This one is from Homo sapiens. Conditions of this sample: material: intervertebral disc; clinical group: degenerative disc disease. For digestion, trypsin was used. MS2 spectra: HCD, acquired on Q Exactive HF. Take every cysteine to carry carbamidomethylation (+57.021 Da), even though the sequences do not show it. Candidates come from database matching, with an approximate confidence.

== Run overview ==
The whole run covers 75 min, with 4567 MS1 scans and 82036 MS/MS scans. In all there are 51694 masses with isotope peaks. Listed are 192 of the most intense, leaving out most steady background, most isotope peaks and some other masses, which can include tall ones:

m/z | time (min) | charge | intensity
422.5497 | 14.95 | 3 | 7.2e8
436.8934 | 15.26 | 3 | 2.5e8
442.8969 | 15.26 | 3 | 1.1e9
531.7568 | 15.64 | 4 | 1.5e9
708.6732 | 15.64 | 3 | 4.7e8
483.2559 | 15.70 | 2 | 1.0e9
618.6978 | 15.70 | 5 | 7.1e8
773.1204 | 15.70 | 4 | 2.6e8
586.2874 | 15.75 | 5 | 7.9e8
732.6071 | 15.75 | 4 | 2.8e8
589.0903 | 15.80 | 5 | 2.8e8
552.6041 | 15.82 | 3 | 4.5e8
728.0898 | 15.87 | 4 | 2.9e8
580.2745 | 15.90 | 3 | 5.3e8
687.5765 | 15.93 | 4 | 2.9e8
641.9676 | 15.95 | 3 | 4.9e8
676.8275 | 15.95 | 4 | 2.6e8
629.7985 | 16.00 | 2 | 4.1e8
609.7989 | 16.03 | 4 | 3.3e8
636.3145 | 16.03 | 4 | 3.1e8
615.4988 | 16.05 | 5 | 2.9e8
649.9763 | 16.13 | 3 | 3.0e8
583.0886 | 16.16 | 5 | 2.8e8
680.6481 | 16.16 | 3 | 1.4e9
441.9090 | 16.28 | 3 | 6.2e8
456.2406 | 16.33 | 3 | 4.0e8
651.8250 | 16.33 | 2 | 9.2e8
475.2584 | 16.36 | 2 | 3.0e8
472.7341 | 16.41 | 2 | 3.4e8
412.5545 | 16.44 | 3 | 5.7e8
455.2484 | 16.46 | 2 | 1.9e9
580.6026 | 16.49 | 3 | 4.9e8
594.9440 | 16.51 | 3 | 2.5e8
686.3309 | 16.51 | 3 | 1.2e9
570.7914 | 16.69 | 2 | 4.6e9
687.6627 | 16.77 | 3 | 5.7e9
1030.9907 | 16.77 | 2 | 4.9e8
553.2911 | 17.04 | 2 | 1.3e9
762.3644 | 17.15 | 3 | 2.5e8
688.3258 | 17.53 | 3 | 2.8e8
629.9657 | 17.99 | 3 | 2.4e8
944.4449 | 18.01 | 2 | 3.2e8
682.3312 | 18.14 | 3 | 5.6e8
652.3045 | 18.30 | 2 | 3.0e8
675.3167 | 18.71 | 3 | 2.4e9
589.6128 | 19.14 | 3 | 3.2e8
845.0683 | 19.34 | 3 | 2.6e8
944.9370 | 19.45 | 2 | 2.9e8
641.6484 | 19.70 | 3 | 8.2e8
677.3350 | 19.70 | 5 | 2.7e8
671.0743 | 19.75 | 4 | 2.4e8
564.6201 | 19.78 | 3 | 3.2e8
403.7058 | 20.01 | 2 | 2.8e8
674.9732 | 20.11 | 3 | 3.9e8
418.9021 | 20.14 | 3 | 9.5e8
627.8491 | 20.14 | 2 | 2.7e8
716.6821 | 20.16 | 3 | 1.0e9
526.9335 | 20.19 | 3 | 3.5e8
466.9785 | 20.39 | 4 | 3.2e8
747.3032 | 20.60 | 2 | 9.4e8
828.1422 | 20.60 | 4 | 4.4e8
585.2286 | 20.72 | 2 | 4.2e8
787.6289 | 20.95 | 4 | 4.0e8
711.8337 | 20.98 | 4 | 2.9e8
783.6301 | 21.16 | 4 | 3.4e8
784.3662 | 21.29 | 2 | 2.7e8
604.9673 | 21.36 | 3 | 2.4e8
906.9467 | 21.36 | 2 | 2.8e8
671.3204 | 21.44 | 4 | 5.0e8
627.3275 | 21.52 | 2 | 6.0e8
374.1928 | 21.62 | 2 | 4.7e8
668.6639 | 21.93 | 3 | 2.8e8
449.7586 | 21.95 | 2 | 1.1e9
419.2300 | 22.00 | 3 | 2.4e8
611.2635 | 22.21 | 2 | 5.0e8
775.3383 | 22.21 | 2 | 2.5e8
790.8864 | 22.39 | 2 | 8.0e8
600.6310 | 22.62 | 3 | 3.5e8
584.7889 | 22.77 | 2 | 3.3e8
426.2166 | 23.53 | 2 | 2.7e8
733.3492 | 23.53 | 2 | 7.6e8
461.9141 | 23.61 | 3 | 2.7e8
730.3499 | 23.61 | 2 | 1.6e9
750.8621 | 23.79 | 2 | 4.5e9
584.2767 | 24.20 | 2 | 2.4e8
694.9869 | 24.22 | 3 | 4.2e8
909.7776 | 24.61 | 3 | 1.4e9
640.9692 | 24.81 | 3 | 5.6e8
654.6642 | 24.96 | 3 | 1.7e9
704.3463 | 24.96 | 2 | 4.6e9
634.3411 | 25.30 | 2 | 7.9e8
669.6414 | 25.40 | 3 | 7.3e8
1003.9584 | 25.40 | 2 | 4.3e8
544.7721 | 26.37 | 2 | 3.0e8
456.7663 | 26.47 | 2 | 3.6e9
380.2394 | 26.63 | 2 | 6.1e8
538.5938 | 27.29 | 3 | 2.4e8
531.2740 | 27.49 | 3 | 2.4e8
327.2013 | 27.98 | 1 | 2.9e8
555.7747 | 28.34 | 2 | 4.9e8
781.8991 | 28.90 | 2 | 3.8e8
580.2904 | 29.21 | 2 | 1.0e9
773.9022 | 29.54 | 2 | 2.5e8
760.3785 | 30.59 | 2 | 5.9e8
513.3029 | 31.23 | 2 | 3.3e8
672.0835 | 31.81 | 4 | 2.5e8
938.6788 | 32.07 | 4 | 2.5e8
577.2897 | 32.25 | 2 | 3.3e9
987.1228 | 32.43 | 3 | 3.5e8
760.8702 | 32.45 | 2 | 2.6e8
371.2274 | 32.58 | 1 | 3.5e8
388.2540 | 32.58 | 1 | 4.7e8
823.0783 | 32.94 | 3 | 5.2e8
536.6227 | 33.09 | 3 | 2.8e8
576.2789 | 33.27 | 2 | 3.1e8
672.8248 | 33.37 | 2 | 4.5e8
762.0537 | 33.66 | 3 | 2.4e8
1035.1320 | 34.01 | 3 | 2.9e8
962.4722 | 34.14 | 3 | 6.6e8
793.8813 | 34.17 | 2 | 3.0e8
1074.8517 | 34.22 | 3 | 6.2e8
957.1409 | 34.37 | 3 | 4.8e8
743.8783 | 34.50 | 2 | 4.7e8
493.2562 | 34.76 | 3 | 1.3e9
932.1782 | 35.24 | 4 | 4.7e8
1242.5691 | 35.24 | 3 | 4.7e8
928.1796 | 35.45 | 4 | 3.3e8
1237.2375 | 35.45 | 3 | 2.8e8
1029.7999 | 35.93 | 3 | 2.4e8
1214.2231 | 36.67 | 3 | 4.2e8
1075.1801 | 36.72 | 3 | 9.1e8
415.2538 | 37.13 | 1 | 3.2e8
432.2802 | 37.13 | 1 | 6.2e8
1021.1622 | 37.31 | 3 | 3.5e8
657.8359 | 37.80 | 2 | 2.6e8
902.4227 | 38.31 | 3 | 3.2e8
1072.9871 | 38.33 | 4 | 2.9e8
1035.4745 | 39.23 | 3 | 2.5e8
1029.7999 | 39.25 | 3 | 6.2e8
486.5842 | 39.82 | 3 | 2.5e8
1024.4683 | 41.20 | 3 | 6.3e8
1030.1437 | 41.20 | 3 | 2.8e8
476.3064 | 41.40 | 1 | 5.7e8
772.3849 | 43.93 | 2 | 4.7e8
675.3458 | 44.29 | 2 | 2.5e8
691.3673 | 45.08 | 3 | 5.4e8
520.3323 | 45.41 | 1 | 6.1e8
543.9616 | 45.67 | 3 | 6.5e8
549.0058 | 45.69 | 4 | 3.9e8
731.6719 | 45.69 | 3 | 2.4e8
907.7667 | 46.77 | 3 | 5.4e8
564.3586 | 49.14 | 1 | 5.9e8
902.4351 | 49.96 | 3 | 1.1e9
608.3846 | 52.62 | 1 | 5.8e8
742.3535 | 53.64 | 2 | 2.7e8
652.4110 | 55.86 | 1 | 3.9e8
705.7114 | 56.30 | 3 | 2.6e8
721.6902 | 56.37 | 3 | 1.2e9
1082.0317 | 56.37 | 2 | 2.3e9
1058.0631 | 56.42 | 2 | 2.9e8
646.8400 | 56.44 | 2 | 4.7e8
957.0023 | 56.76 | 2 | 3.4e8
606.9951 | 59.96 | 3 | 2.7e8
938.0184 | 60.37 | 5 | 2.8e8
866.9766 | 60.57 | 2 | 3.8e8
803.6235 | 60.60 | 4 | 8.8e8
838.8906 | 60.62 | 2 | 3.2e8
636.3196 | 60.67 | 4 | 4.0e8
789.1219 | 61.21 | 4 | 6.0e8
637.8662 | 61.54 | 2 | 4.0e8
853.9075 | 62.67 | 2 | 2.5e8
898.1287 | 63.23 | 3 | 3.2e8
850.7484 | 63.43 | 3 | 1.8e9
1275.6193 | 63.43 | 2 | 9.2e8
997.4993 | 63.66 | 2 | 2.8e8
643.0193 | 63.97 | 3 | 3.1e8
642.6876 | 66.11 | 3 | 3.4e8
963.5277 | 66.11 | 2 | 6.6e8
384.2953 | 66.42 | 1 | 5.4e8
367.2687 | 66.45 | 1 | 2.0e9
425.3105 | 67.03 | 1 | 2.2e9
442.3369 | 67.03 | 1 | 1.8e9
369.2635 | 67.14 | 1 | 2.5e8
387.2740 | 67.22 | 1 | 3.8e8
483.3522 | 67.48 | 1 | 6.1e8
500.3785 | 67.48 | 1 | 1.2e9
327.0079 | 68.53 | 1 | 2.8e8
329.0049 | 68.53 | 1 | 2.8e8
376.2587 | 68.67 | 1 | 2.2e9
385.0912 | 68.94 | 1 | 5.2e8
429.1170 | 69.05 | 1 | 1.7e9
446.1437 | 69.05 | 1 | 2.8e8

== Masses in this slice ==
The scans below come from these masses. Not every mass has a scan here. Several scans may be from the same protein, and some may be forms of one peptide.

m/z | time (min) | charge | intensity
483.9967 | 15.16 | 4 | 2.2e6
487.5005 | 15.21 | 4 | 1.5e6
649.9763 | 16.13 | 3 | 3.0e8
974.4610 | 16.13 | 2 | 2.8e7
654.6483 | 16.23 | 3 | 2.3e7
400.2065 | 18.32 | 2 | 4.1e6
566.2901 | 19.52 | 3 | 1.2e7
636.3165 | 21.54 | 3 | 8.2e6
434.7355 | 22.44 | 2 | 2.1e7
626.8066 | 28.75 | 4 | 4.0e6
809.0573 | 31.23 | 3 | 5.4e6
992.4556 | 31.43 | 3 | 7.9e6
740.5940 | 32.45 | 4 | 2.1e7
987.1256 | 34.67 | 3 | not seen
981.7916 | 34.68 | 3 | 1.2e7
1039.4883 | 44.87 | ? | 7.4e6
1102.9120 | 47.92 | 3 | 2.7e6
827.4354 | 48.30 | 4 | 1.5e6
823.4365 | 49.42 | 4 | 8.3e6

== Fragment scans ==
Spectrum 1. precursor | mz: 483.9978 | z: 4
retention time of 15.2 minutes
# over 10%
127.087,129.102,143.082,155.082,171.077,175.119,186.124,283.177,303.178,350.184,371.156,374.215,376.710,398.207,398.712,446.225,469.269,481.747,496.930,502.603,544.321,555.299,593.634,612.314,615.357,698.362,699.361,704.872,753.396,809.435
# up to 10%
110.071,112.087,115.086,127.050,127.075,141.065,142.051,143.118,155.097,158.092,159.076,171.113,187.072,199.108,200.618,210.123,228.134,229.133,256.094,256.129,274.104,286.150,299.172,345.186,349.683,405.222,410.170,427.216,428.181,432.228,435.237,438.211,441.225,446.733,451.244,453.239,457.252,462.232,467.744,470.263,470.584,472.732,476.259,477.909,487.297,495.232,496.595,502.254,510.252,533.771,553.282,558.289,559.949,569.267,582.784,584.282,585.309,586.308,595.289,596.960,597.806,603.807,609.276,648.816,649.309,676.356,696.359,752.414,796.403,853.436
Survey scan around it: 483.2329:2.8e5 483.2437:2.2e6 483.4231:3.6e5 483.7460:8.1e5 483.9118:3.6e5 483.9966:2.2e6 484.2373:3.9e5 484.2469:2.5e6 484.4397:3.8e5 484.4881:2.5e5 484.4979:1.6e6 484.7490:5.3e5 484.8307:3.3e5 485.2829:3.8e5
Assignments: 175.119 is y1+, 303.178 is y3+, 374.215 is y4+, 487.297 is y5+, 544.321 is y6+, 615.357 is y7+, 752.414 is y8+, 376.710 is y8++, 809.435 is y9+, 405.222 is y9++, 469.269 is y10++, 555.299 is y12++, 612.314 is y13++, 676.356 is y14++, 451.244 is y14+++, 704.872 is y15++, 753.396 is y16++, 502.603 is y16+++, 559.949 is y18+++, 593.634 is y19+++, 155.082 is b2+, 256.129 is b3+, 428.181 is b5+, 158.092 is y1-NH3+, 229.133 is y2-NH3+, 286.150 is y3-NH3+, 603.807 is y13-NH3++, 696.359 is y15-NH3++, 410.170 is b5-H2O+, 127.087 is a2+, 228.134 is a3+, 141.065 is int(TG-H2O), 143.118 is int(GL-CO), 159.076 is int(TG), 171.113 is int(GL), 186.124 is int(GK), 199.108 is int(PT), 256.094 is int(TGD-H2O), 274.104 is int(TGD), 283.177 is int(PGK), 299.172 is int(GLAG), 371.156 is int(PTGD), 438.211 is int(DKGH), 569.267 is int(PGKNGD), 110.071 is imm H, 112.087 is imm R-NH3
Sequences that fit:
* GPTGDPGKNGDKGHAGLAGAR (confidence 99%)
From: Collagen alpha-2(I) chain (COL1A2, P08123)

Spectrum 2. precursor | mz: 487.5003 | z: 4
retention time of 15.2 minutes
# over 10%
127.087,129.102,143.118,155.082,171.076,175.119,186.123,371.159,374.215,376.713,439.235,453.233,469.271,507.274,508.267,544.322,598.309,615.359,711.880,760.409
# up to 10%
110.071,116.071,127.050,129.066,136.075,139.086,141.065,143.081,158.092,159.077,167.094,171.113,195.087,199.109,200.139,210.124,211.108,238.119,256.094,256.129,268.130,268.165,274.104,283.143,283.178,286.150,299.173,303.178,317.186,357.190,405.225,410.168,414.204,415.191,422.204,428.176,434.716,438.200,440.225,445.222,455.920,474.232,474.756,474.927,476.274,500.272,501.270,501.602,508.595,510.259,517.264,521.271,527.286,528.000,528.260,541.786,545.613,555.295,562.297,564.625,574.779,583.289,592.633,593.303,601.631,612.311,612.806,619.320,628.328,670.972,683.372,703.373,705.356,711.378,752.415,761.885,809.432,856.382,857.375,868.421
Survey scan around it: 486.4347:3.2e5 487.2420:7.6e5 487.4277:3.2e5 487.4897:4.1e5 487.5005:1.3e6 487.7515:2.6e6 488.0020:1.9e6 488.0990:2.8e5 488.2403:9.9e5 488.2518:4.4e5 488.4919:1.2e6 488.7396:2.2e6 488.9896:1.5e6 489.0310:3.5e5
Assignments: no ion series assigned
Sequences that fit: unidentified

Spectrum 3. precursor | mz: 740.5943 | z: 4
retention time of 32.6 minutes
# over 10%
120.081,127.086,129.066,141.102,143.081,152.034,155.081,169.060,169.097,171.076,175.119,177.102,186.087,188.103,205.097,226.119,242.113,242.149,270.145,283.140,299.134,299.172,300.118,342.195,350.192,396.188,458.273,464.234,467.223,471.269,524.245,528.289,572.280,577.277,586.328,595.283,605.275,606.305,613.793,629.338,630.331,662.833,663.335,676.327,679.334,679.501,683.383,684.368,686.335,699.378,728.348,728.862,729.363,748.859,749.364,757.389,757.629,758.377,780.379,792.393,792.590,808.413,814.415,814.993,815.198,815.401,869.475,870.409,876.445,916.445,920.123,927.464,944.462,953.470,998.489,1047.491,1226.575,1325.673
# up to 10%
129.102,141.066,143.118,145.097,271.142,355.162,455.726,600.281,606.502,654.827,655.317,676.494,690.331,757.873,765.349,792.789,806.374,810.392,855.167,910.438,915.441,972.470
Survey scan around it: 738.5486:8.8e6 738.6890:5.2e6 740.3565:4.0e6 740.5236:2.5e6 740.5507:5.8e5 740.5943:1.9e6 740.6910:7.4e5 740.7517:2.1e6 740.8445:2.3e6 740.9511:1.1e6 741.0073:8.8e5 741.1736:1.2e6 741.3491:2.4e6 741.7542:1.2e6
Assignments: 175.119 is y1+, 471.269 is y5+, 528.289 is y6+, 629.338 is y7+, 757.389 is y8+, 814.415 is y9+, 927.464 is y10+, 464.234 is y10++, 1226.575 is y13+, 613.793 is y13++, 155.081 is b2+, 396.188 is b5+, 467.223 is b6+, 524.245 is b7+, 595.283 is b8+, 765.349 is b10+, 1047.491 is b13+, 910.438 is y10-NH3+, 455.726 is y10-NH3++, 605.275 is y13-NH3++, 577.277 is b8-H2O+, 127.086 is a2+, 226.119 is int(GPA), 242.113 is int(P(+15.99)GA), 271.142 is int(AAGA), 283.140 is int(GPQ), 299.134 is int(P(+15.99)GQ), 300.118 is int(GEP(+15.99)), 355.162 is int(PAGE), 600.281 is int(P(+15.99)GPQGF), 120.081 is imm F
Sequences that fit:
* GPP(+15.99)GAAGAP(+15.99)GPQGFQGPAGEP(+15.99)GEP(+15.99)GQTGPAGAR (confidence 35%)
From: Collagen alpha-2(I) chain (COL1A2, P08123), if the peptide is right

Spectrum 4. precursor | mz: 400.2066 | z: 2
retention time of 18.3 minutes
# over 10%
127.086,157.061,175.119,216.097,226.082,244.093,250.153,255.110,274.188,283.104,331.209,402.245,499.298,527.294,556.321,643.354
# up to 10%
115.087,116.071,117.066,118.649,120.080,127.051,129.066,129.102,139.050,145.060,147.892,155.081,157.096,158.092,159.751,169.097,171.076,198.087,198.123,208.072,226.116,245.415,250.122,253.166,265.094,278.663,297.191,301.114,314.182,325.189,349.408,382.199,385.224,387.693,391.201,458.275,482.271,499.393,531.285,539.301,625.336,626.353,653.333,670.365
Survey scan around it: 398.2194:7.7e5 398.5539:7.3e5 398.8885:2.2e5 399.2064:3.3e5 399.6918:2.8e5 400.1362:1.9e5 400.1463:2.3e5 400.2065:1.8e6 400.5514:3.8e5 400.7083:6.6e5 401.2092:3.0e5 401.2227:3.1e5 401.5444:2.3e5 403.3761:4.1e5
Assignments: 175.119 is y1+, 274.188 is y2+, 331.209 is y3+, 402.245 is y4+, 499.298 is y5+, 250.153 is y5++, 556.321 is y6+, 278.663 is y6++, 643.354 is y7+, 157.061 is b2+, 244.093 is b3+, 301.114 is b4+, 158.092 is y1-NH3+, 314.182 is y3-NH3+, 385.224 is y4-NH3+, 482.271 is y5-NH3+, 625.336 is y7-H2O+, 139.050 is b2-H2O+, 226.082 is b3-H2O+, 283.104 is b4-H2O+, 129.066 is a2+, 216.097 is a3+, 391.201 is prec-H2O++, 117.066 is int(SG-CO), 127.051 is int(SG-H2O), 127.086 is int(GP-CO), 129.102 is int(GV-CO), 145.060 is int(SG), 155.081 is int(GP), 157.096 is int(GV), 169.097 is int(PA), 325.189 is int(PAGV)
Sequences that fit:
* (+27.99)-GASGPAGVR (confidence 90%)
From: Collagen alpha-2(I) chain (COL1A2, P08123)

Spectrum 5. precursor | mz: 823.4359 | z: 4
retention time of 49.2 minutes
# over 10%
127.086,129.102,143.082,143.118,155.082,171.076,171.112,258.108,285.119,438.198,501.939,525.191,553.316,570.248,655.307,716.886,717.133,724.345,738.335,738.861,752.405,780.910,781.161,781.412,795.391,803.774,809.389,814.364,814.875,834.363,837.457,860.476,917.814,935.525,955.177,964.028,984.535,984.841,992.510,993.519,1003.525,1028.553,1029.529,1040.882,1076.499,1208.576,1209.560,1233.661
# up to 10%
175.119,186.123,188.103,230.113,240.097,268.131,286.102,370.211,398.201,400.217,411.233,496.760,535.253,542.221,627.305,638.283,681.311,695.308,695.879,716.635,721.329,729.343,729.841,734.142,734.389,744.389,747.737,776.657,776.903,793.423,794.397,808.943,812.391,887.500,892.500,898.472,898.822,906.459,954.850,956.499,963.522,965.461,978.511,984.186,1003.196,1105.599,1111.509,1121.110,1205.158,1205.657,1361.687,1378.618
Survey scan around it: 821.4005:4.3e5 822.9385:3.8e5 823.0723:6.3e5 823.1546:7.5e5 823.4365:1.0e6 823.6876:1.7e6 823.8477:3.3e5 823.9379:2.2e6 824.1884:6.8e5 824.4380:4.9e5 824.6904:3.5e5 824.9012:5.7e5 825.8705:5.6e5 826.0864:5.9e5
Assignments: 175.119 is y1+, 892.500 is y10+, 553.316 is y12++, 695.879 is y15++, 752.405 is y16++, 501.939 is y16+++, 808.943 is y17++, 837.457 is y18++, 935.525 is y20++, 964.028 is y21++, 1028.553 is y22++, 1121.110 is y24++, 747.737 is y24+++, 1205.158 is y26++, 803.774 is y26+++, 1233.661 is y27++, 860.476 is y28+++, 898.472 is y29+++, 955.177 is y31+++, 984.186 is y32+++, 1003.196 is y33+++, 1040.882 is y34+++, 780.910 is y34++++, 171.112 is b2+, 695.308 is b8-NH3+, 143.118 is a2+, 240.097 is int(P(+15.99)GS-H2O), 258.108 is int(P(+15.99)GS), 285.119 is int(P(+15.99)GN), 398.201 is int(P(+15.99)GNI), 542.221 is int(P(+15.99)GSP(+15.99)GN), 781.161 is y34++++ isotope, 781.412 is y34++++ 2nd isotope, 1003.525 is y33+++ isotope, 1205.657 is y26++ isotope
Sequences that fit:
* GLP(+15.99)GSP(+15.99)GNIGPAGKEGPVGLP(+15.99)GIDGRPGPIGPAGAR (confidence 70%)
From: Collagen alpha-2(I) chain (COL1A2, P08123), if the peptide is right

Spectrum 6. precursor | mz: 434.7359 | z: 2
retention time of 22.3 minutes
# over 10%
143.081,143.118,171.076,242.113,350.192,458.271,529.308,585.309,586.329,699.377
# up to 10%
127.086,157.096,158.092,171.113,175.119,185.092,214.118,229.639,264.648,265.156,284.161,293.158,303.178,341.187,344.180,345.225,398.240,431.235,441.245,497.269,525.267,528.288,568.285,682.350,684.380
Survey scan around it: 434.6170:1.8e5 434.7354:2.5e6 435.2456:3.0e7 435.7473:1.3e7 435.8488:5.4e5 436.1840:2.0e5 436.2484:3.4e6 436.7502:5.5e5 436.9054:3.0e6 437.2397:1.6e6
Assignments: 175.119 is y1+, 303.178 is y3+, 431.235 is y4+, 528.288 is y5+, 264.648 is y5++, 585.309 is y6+, 293.158 is y6++, 684.380 is y7+, 185.092 is b2+, 284.161 is b3+, 158.092 is y1-NH3+, 568.285 is y6-NH3+, 157.096 is a2+
Sequences that fit:
* (+27.99)-GVVGPQGAR (confidence 35%)
From: Collagen alpha-2(I) chain (COL1A2, P08123), if the peptide is right

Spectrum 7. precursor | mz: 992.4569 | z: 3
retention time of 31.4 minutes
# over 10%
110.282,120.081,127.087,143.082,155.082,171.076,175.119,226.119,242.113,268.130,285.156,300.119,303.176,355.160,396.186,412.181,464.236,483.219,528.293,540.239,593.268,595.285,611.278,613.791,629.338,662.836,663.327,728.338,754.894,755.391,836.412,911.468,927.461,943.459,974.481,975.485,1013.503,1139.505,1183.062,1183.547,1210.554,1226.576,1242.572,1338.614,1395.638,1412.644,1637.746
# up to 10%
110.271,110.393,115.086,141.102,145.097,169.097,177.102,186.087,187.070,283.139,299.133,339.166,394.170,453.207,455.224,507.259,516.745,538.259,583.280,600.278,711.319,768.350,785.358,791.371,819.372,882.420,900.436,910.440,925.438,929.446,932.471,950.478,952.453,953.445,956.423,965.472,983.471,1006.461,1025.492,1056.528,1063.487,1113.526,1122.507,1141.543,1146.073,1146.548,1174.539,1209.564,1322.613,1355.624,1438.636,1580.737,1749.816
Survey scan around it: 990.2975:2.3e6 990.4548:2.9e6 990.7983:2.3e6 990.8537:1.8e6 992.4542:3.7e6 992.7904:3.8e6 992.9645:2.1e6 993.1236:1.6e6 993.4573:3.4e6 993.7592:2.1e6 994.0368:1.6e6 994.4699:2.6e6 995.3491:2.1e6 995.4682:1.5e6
Assignments: 175.119 is y1+, 303.176 is y3+, 528.293 is y6+, 629.338 is y7+, 927.461 is y10+, 464.236 is y10++, 1113.526 is y12+, 1226.576 is y13+, 613.791 is y13++, 1355.624 is y14+, 1412.644 is y15+, 1580.737 is y17+, 1637.746 is y18+, 819.372 is y18++, 1183.062 is y25++, 171.076 is b2+, 412.181 is b5+, 483.219 is b6+, 540.239 is b7+, 611.278 is b8+, 1006.461 is b12+, 1063.487 is b13+, 1210.554 is b14+, 1338.614 is b15+, 1395.638 is b16+, 1749.816 is b20+, 910.440 is y10-NH3+, 455.224 is y10-H2O++, 1209.564 is y13-NH3+, 1174.539 is y25-NH3++, 394.170 is b5-H2O+, 593.268 is b8-H2O+, 143.082 is a2+, 583.280 is a8+, 127.087 is int(GP-CO), 141.102 is int(PA-CO), 155.082 is int(GP), 169.097 is int(PA), 186.087 is int(QG), 187.070 is int(GE), 226.119 is int(PQ), 242.113 is int(P(+15.99)GA), 268.130 is int(P(+15.99)GP), 283.139 is int(GPQ), 299.133 is int(P(+15.99)GQ), 300.119 is int(GEP(+15.99)), 339.166 is int(AP(+15.99)GP), 355.160 is int(P(+15.99)P(+15.99)GA), 396.186 is int(P(+15.99)GPQ), 453.207 is int(P(+15.99)GPQG), 600.278 is int(P(+15.99)GPQGF), 120.081 is imm F
Sequences that fit:
* GP(+15.99)P(+15.99)GAAGAP(+15.99)GPQGFQGPAGEP(+15.99)GEP(+15.99)GQTGPAGAR (confidence 70%)
From: Collagen alpha-2(I) chain (COL1A2, P08123), if the peptide is right

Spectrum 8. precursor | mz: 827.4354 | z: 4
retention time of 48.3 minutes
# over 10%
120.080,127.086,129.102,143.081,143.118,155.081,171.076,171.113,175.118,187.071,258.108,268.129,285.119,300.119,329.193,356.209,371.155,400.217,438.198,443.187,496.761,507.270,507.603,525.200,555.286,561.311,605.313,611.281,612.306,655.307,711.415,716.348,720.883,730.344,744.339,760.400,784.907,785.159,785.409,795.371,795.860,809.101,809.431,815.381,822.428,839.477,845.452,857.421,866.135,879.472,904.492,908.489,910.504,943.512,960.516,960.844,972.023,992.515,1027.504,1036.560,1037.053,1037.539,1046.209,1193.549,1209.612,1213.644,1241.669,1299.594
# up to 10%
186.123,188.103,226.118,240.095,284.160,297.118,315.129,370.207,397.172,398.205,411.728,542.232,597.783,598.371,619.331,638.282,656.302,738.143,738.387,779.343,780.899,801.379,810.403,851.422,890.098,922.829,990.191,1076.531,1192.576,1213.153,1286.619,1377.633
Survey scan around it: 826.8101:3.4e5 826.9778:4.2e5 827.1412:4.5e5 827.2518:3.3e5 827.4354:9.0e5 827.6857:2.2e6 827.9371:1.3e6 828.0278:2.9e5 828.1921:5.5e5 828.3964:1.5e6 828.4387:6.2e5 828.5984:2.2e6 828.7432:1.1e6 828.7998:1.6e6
Assignments: 175.118 is y1+, 908.489 is y10+, 561.311 is y12++, 760.400 is y16++, 507.270 is y16+++, 845.452 is y18++, 943.512 is y20++, 972.023 is y21++, 1036.560 is y22++, 1213.153 is y26++, 809.101 is y26+++, 1241.669 is y27++, 922.829 is y30+++, 960.516 is y31+++, 1046.209 is y34+++, 784.907 is y34++++, 171.113 is b2+, 284.160 is b3+, 143.118 is a2+, 226.118 is int(GPA), 240.095 is int(P(+15.99)GS-H2O), 258.108 is int(P(+15.99)GS), 268.129 is int(P(+15.99)GP), 285.119 is int(P(+15.99)GN), 315.129 is int(GSP(+15.99)G), 371.155 is int(P(+15.99)GSP(+15.99)), 398.205 is int(P(+15.99)GNI), 612.306 is int(P(+15.99)GIDGR), 507.603 is y16+++ isotope, 785.159 is y34++++ isotope, 785.409 is y34++++ 2nd isotope, 809.431 is y26+++ isotope, 960.844 is y31+++ isotope, 1037.053 is y22++ isotope, 1213.644 is y26++ isotope
Sequences that fit:
* GLP(+15.99)GSP(+15.99)GNIGPAGKEGPVGLP(+15.99)GIDGRP(+15.99)GPIGPAGAR (confidence 35%)
From: Collagen alpha-2(I) chain (COL1A2, P08123), if the peptide is right

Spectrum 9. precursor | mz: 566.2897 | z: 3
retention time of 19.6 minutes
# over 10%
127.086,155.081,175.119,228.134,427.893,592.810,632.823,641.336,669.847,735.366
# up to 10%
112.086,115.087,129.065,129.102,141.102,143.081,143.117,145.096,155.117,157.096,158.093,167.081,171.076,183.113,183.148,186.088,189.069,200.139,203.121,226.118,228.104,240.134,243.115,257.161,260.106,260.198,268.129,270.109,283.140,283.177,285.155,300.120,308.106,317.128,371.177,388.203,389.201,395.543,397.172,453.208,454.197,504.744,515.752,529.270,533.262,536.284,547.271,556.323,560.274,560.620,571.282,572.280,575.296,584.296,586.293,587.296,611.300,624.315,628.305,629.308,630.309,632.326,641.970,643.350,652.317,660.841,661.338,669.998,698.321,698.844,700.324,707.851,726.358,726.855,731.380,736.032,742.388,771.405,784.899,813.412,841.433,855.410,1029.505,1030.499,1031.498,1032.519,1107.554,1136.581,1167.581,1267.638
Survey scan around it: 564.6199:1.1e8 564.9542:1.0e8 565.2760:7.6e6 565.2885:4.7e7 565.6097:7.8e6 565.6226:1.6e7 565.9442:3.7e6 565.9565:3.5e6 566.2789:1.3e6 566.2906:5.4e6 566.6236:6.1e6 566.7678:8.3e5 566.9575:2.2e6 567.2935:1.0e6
Relative to scan 4, this peptide measures about 897.45 Da heavier. The peaks in common include that scan's y1+, y6+ and y7+.
Assignments: 175.119 is y1+, 556.323 is y6+, 643.350 is y7+, 771.405 is y9+, 536.284 is y12++, 592.810 is y13++, 641.336 is y14++, 669.847 is y15++, 735.366 is y16++, 784.899 is y17++, 813.412 is y18++, 129.065 is b2+, 228.134 is b3+, 158.093 is y1-NH3+, 257.161 is y2-NH3+, 1167.581 is y13-NH3+, 584.296 is y13-NH3++, 632.326 is y14-H2O++, 632.823 is y14-NH3++, 660.841 is y15-H2O++, 661.338 is y15-NH3++, 726.358 is y16-H2O++, 726.855 is y16-NH3++, 200.139 is a3+, 127.086 is int(GP-CO), 129.102 is int(GV-CO), 143.081 is int(P(+15.99)G-CO), 155.081 is int(GP), 157.096 is int(GV), 171.076 is int(P(+15.99)G), 189.069 is int(MG), 226.118 is int(GPA), 268.129 is int(GPP(+15.99)), 283.140 is int(GPAG), 112.086 is imm R-NH3
Sequences that fit:
* AGVMGPP(+15.99)GSRGASGPAGVR (confidence 90%)
From: Collagen alpha-2(I) chain (COL1A2, P08123)

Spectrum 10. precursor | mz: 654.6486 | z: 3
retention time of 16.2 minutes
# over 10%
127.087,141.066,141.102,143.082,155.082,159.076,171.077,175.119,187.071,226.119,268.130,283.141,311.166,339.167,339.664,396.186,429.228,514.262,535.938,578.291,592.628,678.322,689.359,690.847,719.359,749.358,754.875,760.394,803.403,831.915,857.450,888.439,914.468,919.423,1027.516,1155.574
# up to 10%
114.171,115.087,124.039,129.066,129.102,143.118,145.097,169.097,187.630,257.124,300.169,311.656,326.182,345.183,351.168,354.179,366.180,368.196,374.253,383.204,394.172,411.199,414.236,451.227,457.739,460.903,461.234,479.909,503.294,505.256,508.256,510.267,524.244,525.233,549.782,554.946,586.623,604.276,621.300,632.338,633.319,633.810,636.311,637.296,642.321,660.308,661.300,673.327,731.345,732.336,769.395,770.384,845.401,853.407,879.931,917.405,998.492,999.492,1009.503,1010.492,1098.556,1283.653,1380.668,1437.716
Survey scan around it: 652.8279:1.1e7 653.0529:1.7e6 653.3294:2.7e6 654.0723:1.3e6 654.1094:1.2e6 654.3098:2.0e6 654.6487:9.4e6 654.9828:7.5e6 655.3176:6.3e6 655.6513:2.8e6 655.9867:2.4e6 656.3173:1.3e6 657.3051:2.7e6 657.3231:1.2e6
Assignments: 175.119 is y1+, 374.253 is y3+, 187.630 is y3++, 503.294 is y4+, 632.338 is y5+, 689.359 is y6+, 345.183 is y6++, 1027.516 is y10+, 514.262 is y10++, 888.439 is y19++, 592.628 is y19+++, 187.071 is b2+, 1009.503 is y10-H2O+, 1010.492 is y10-NH3+, 505.256 is y10-H2O++, 879.931 is y19-NH3++, 917.405 is b11-H2O+, 159.076 is a2+, 226.119 is int(AGP), 283.141 is int(GPQ), 339.167 is int(PGPS), 354.179 is int(AGPQ), 396.186 is int(PGPSG), 525.233 is int(PGPSGE)
Sequences that fit:
* GEPGSAGPQGPPGPSGEEGK(+14.02)R (confidence 40%)
From: Collagen alpha-2(I) chain (COL1A2, P08123), if the peptide is right

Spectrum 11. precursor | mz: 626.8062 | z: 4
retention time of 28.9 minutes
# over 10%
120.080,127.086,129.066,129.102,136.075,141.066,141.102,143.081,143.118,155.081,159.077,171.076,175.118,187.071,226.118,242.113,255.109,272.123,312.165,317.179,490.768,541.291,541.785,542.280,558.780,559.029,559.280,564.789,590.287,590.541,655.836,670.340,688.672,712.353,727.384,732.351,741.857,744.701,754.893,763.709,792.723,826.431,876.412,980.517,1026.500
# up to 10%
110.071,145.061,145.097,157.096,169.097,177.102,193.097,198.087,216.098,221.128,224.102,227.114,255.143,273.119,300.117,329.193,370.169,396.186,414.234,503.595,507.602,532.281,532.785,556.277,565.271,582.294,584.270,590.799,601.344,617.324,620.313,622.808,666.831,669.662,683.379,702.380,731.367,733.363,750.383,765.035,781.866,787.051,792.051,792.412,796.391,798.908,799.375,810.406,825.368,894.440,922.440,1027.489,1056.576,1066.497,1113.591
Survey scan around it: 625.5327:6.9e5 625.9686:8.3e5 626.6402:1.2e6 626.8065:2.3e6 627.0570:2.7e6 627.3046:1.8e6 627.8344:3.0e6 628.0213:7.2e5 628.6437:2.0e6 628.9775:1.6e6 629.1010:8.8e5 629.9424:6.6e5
Assignments: 175.118 is y1+, 329.193 is y3+, 727.384 is y7+, 1026.500 is y10+, 620.313 is y12++, 655.836 is y13++, 741.857 is y15++, 799.375 is y16++, 876.412 is y18++, 669.662 is y20+++, 688.672 is y21+++, 712.353 is y22+++, 744.701 is y23+++, 763.709 is y24+++, 792.723 is y25+++, 129.066 is b2+, 216.098 is b3+, 273.119 is b4+, 370.169 is b5+, 810.406 is b10+, 796.391 is b18++, 255.143 is y2-NH3+, 312.165 is y3-NH3+, 198.087 is b3-H2O+, 255.109 is b4-H2O+, 792.412 is b10-H2O+, 127.086 is int(GP-CO), 129.102 is int(GV-CO), 141.066 is int(AS-H2O), 141.102 is int(PA-CO), 143.081 is int(P(+15.99)G-CO), 145.061 is int(SG), 155.081 is int(GP), 157.096 is int(GV), 159.077 is int(AS), 169.097 is int(PA), 171.076 is int(P(+15.99)G), 187.071 is int(DA), 224.102 is int(SGP-H2O), 226.118 is int(GPA), 242.113 is int(SGP), 300.117 is int(P(+15.99)GE)
Sequences that fit:
* GASGPAGVRGPN(+0.98)GDAGRP(+15.99)GEPGLMGPR (confidence 95%)
From: Collagen alpha-2(I) chain (COL1A2, P08123)

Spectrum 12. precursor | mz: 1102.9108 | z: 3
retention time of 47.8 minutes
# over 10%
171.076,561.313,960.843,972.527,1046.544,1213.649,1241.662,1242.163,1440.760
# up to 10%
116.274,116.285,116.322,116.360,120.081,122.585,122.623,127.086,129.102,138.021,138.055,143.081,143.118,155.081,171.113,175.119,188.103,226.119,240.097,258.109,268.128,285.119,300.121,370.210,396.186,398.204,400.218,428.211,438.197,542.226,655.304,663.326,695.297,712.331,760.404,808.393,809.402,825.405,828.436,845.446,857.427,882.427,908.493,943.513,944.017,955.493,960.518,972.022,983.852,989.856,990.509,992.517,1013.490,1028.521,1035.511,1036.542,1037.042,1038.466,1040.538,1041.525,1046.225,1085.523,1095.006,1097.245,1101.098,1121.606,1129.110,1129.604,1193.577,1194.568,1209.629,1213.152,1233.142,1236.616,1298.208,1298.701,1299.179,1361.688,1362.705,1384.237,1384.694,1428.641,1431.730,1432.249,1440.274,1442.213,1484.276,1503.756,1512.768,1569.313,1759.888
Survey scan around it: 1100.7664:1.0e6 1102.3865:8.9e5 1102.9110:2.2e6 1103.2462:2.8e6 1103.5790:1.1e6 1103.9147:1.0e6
Assignments: 175.119 is y1+, 908.493 is y10+, 1121.606 is y12+, 561.313 is y12++, 760.404 is y16++, 845.446 is y18++, 943.513 is y20++, 972.022 is y21++, 1036.542 is y22++, 1129.110 is y24++, 1213.152 is y26++, 1241.662 is y27++, 1298.208 is y28++, 1440.274 is y31++, 171.113 is b2+, 428.211 is b5+, 712.331 is b8+, 825.405 is b9+, 882.427 is b10+, 809.402 is b18++, 1233.142 is y27-NH3++, 1431.730 is y31-NH3++, 1503.756 is y33-NH3++, 695.297 is b8-NH3+, 808.393 is b9-NH3+, 143.118 is a2+, 400.218 is a5+, 1097.245 is prec-NH3+++, 226.119 is int(GPA), 240.097 is int(P(+15.99)GS-H2O), 258.109 is int(P(+15.99)GS), 268.128 is int(P(+15.99)GP), 285.119 is int(P(+15.99)GN), 398.204 is int(P(+15.99)GNI), 944.017 is y20++ isotope, 1037.042 is y22++ isotope
Sequences that fit:
* GLP(+15.99)GSP(+15.99)GNIGPAGKEGPVGLP(+15.99)GIDGRP(+15.99)GPIGPAGAR (confidence 35%)
From: Collagen alpha-2(I) chain (COL1A2, P08123), if the peptide is right

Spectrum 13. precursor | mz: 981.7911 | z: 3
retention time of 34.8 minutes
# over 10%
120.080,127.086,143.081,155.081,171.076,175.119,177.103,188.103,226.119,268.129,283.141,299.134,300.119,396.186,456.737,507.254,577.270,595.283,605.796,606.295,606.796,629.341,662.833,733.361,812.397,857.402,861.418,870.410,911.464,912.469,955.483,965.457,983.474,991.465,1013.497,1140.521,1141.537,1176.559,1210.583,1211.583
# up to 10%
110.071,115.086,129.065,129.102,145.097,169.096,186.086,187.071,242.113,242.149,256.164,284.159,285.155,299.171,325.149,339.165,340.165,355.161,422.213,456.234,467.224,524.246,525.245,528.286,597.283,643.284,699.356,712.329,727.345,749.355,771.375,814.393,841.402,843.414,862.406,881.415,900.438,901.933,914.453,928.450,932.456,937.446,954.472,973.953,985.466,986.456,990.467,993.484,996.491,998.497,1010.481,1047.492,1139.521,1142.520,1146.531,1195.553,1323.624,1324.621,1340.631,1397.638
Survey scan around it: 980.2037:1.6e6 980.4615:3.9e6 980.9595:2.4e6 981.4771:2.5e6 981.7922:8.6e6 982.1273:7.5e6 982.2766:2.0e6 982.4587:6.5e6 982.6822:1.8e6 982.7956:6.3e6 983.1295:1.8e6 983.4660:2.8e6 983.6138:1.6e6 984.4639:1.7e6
Assignments: 175.119 is y1+, 528.286 is y6+, 629.341 is y7+, 911.464 is y10+, 456.234 is y10++, 1210.583 is y13+, 605.796 is y13++, 155.081 is b2+, 268.129 is b3+, 325.149 is b4+, 396.186 is b5+, 467.224 is b6+, 524.246 is b7+, 595.283 is b8+, 862.406 is b11+, 990.467 is b12+, 1047.492 is b13+, 597.283 is y13-NH3++, 577.270 is b8-H2O+, 1176.559 is b14-H2O+, 127.086 is a2+, 226.119 is int(GPA), 242.113 is int(P(+15.99)GA), 283.141 is int(GPQ), 299.134 is int(GAP(+15.99)G), 300.119 is int(GEP(+15.99)), 339.165 is int(PP(+15.99)GA), 355.161 is int(PAGE), 120.080 is imm F, 606.295 is y13++ isotope, 606.796 is y13++ 2nd isotope, 1211.583 is y13+ isotope
Sequences that fit:
* GPP(+15.99)GAAGAP(+15.99)GPQGFQGPAGEP(+15.99)GEPGQTGPAGAR (confidence 45%)
* GPP(+15.99)GAAGAPGP(+15.99)QGFQGPAGEP(+15.99)GEPGQTGPAGAR (confidence 20%)
The doubt is over which residue is modified.
From: Collagen alpha-2(I) chain (COL1A2, P08123), if the peptide is right

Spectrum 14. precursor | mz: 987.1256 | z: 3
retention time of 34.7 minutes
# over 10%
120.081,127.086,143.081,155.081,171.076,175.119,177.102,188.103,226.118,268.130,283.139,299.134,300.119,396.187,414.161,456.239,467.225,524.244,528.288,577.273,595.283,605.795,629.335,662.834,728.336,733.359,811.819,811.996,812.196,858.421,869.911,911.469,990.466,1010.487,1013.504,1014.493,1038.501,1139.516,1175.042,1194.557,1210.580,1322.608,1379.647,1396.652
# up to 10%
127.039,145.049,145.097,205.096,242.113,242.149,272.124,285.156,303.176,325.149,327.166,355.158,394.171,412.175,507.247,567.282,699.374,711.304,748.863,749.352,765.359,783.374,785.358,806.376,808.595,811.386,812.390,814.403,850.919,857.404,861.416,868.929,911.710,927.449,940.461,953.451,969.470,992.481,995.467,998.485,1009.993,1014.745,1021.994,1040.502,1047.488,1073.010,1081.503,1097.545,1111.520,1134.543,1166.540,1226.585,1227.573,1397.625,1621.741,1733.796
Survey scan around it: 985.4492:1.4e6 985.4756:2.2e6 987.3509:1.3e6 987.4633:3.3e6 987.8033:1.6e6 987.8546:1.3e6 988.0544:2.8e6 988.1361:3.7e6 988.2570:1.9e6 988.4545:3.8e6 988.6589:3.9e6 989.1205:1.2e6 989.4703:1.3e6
Assignments: 175.119 is y1+, 303.176 is y3+, 528.288 is y6+, 629.335 is y7+, 814.403 is y9+, 911.469 is y10+, 456.239 is y10++, 1040.502 is y11+, 1097.545 is y12+, 1210.580 is y13+, 605.795 is y13++, 1396.652 is y15+, 155.081 is b2+, 268.130 is b3+, 325.149 is b4+, 396.187 is b5+, 467.225 is b6+, 524.244 is b7+, 595.283 is b8+, 765.359 is b10+, 990.466 is b12+, 1047.488 is b13+, 1194.557 is b14+, 1322.608 is b15+, 1379.647 is b16+, 577.273 is b8-H2O+, 127.086 is a2+, 143.081 is int(AA), 171.076 is int(P(+15.99)G), 177.102 is int(GF-CO), 205.096 is int(GF), 226.118 is int(PQ), 242.113 is int(P(+15.99)GA), 283.139 is int(GPQ), 299.134 is int(QGP(+15.99)), 300.119 is int(GEP(+15.99)), 327.166 is int(TGPA), 120.081 is imm F
Sequences that fit:
* GPP(+15.99)GAAGAP(+15.99)GPQGFQGP(+15.99)AGEP(+15.99)GEPGQTGPAGAR (confidence 65%)
* GPP(+15.99)GAAGAPGP(+15.99)QGFQGP(+15.99)AGEP(+15.99)GEPGQTGPAGAR (confidence 5%)
The doubt is over which residue is modified.
From: Collagen alpha-2(I) chain (COL1A2, P08123), if the peptide is right

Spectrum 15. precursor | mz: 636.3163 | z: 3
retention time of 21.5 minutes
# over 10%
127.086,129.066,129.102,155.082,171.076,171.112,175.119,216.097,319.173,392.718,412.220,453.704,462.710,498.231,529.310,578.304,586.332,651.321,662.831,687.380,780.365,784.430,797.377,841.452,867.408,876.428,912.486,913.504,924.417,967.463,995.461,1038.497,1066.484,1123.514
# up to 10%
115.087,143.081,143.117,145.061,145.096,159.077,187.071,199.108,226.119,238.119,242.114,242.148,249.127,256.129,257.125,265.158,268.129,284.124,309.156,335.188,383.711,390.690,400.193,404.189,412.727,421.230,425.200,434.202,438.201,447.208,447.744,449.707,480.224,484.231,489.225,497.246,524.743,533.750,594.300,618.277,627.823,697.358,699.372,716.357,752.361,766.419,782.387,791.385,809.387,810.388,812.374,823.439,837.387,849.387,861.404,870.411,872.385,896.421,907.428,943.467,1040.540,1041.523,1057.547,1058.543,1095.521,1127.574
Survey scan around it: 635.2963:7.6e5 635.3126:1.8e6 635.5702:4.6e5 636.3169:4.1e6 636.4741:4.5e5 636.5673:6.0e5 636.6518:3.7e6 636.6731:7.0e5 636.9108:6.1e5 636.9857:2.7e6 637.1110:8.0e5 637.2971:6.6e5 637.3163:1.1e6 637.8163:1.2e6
Assignments: 175.119 is y1+, 319.173 is y3+, 529.310 is y5+, 265.158 is y5++, 586.332 is y6+, 687.380 is y7+, 784.430 is y8+, 392.718 is y8++, 841.452 is y9+, 421.230 is y9++, 912.486 is y10+, 1040.540 is y12+, 1127.574 is y13+, 187.071 is b2+, 400.193 is b4+, 497.246 is b5+, 249.127 is b5++, 594.300 is b6+, 651.321 is b7+, 780.365 is b8+, 390.690 is b8++, 434.202 is b9++, 924.417 is b10+, 462.710 is b10++, 995.461 is b11+, 498.231 is b11++, 1066.484 is b12+, 533.750 is b12++, 1123.514 is b13+, 335.188 is y7-H2O++, 766.419 is y8-H2O+, 383.711 is y8-H2O++, 823.439 is y9-H2O+, 412.220 is y9-H2O++, 447.744 is y10-H2O++, 480.224 is b5-NH3+, 849.387 is b9-H2O+, 425.200 is b9-H2O++, 453.704 is b10-H2O++, 489.225 is b11-H2O++, 524.743 is b12-H2O++, 159.077 is a2+, 896.421 is a10+, 967.463 is a11+, 1038.497 is a12+, 1095.521 is a13+, 115.087 is int(AA-CO), 127.086 is int(GP-CO), 129.066 is int(GA), 143.081 is int(AA), 143.117 is int(IG-CO), 145.061 is int(SG), 155.082 is int(GP), 171.112 is int(IG), 199.108 is int(PT), 216.097 is int(SGA), 226.119 is int(AGP), 238.119 is int(GPT-H2O), 256.129 is int(GPT), 257.125 is int(GAAG), 284.124 is int(PGE), 309.156 is int(GPPG)
Sequences that fit:
* GERGPPGESGAAGPTGPIGSR (confidence 99%)
From: Collagen alpha-2(I) chain (COL1A2, P08123)

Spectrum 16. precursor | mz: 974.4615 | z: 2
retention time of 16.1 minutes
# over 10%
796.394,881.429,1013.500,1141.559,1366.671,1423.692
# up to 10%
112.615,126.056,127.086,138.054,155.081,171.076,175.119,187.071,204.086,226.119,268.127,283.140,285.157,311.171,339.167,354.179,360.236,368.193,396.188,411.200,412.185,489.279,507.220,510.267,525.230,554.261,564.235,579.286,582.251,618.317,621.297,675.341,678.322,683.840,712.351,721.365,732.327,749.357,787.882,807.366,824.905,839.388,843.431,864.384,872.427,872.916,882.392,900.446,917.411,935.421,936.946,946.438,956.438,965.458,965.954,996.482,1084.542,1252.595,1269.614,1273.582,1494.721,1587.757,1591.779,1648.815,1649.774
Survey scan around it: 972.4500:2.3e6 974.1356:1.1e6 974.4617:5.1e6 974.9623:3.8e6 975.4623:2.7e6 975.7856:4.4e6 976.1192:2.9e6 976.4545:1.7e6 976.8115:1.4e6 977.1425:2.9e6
Assignments: 175.119 is y1+, 360.236 is y3+, 489.279 is y4+, 618.317 is y5+, 675.341 is y6+, 1013.500 is y10+, 881.429 is y19++, 187.071 is b2+, 935.421 is b11+, 1273.582 is b15+, 996.482 is y10-NH3+, 872.427 is y19-H2O++, 872.916 is y19-NH3++, 936.946 is y20-H2O++, 917.411 is b11-H2O+, 965.458 is prec-H2O++, 965.954 is prec-NH3++, 127.086 is int(PG-CO), 155.081 is int(PG), 226.119 is int(PQ), 283.140 is int(GPQ), 339.167 is int(PGPS), 354.179 is int(AGPQ), 396.188 is int(PGPSG), 525.230 is int(PGPSGE)
Sequences that fit:
* GEPGSAGPQGPPGPSGEEGKR (confidence 90%)
From: Collagen alpha-2(I) chain (COL1A2, P08123)

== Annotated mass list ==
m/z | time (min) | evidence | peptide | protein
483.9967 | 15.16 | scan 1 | GPTGDPGKNGDKGHAGLAGAR | COL1A2
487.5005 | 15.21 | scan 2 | unknown | -
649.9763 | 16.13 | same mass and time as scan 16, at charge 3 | GEPGSAGPQGPPGPSGEEGKR | COL1A2
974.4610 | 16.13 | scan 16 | GEPGSAGPQGPPGPSGEEGKR | COL1A2
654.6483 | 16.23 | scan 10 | GEPGSAGPQGPPGPSGEEGK(+14.02)R (only a guess) | COL1A2, if the peptide is right
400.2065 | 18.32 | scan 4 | (+27.99)-GASGPAGVR | COL1A2
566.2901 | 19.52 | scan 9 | AGVMGPP(+15.99)GSRGASGPAGVR | COL1A2
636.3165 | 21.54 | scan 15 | GERGPPGESGAAGPTGPIGSR | COL1A2
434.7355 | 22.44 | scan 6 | (+27.99)-GVVGPQGAR (only a guess) | COL1A2, if the peptide is right
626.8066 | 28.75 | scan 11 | GASGPAGVRGPN(+0.98)GDAGRP(+15.99)GEPGLMGPR | COL1A2
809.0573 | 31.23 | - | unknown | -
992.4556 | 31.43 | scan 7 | GP(+15.99)P(+15.99)GAAGAP(+15.99)GPQGFQGPAGEP(+15.99)GEP(+15.99)GQTGPAGAR (uncertain) | COL1A2, if the peptide is right
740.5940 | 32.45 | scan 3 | GPP(+15.99)GAAGAP(+15.99)GPQGFQGPAGEP(+15.99)GEP(+15.99)GQTGPAGAR (only a guess) | COL1A2, if the peptide is right
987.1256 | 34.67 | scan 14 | GPP(+15.99)GAAGAP(+15.99)GPQGFQGP(+15.99)AGEP(+15.99)GEPGQTGPAGAR (uncertain) | COL1A2, if the peptide is right
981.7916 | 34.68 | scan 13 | GPP(+15.99)GAAGAP(+15.99)GPQGFQGPAGEP(+15.99)GEPGQTGPAGAR (only a guess) | COL1A2, if the peptide is right
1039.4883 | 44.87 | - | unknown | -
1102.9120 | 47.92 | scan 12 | GLP(+15.99)GSP(+15.99)GNIGPAGKEGPVGLP(+15.99)GIDGRP(+15.99)GPIGPAGAR (only a guess) | COL1A2, if the peptide is right
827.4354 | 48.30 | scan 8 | GLP(+15.99)GSP(+15.99)GNIGPAGKEGPVGLP(+15.99)GIDGRP(+15.99)GPIGPAGAR (only a guess) | COL1A2, if the peptide is right
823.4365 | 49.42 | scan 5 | GLP(+15.99)GSP(+15.99)GNIGPAGKEGPVGLP(+15.99)GIDGRPGPIGPAGAR (uncertain) | COL1A2, if the peptide is right

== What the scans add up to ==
- Scans 1, 4, 9, 11, 15 and 16: 6 peptides of Collagen alpha-2(I) chain (COL1A2, P08123). These scans cover residues 361-381, 414-450, 499-519 and 589-609 of its 1366 residues. Scans 3, 5, 6, 7, 8, 10, 12, 13 and 14 may belong here too.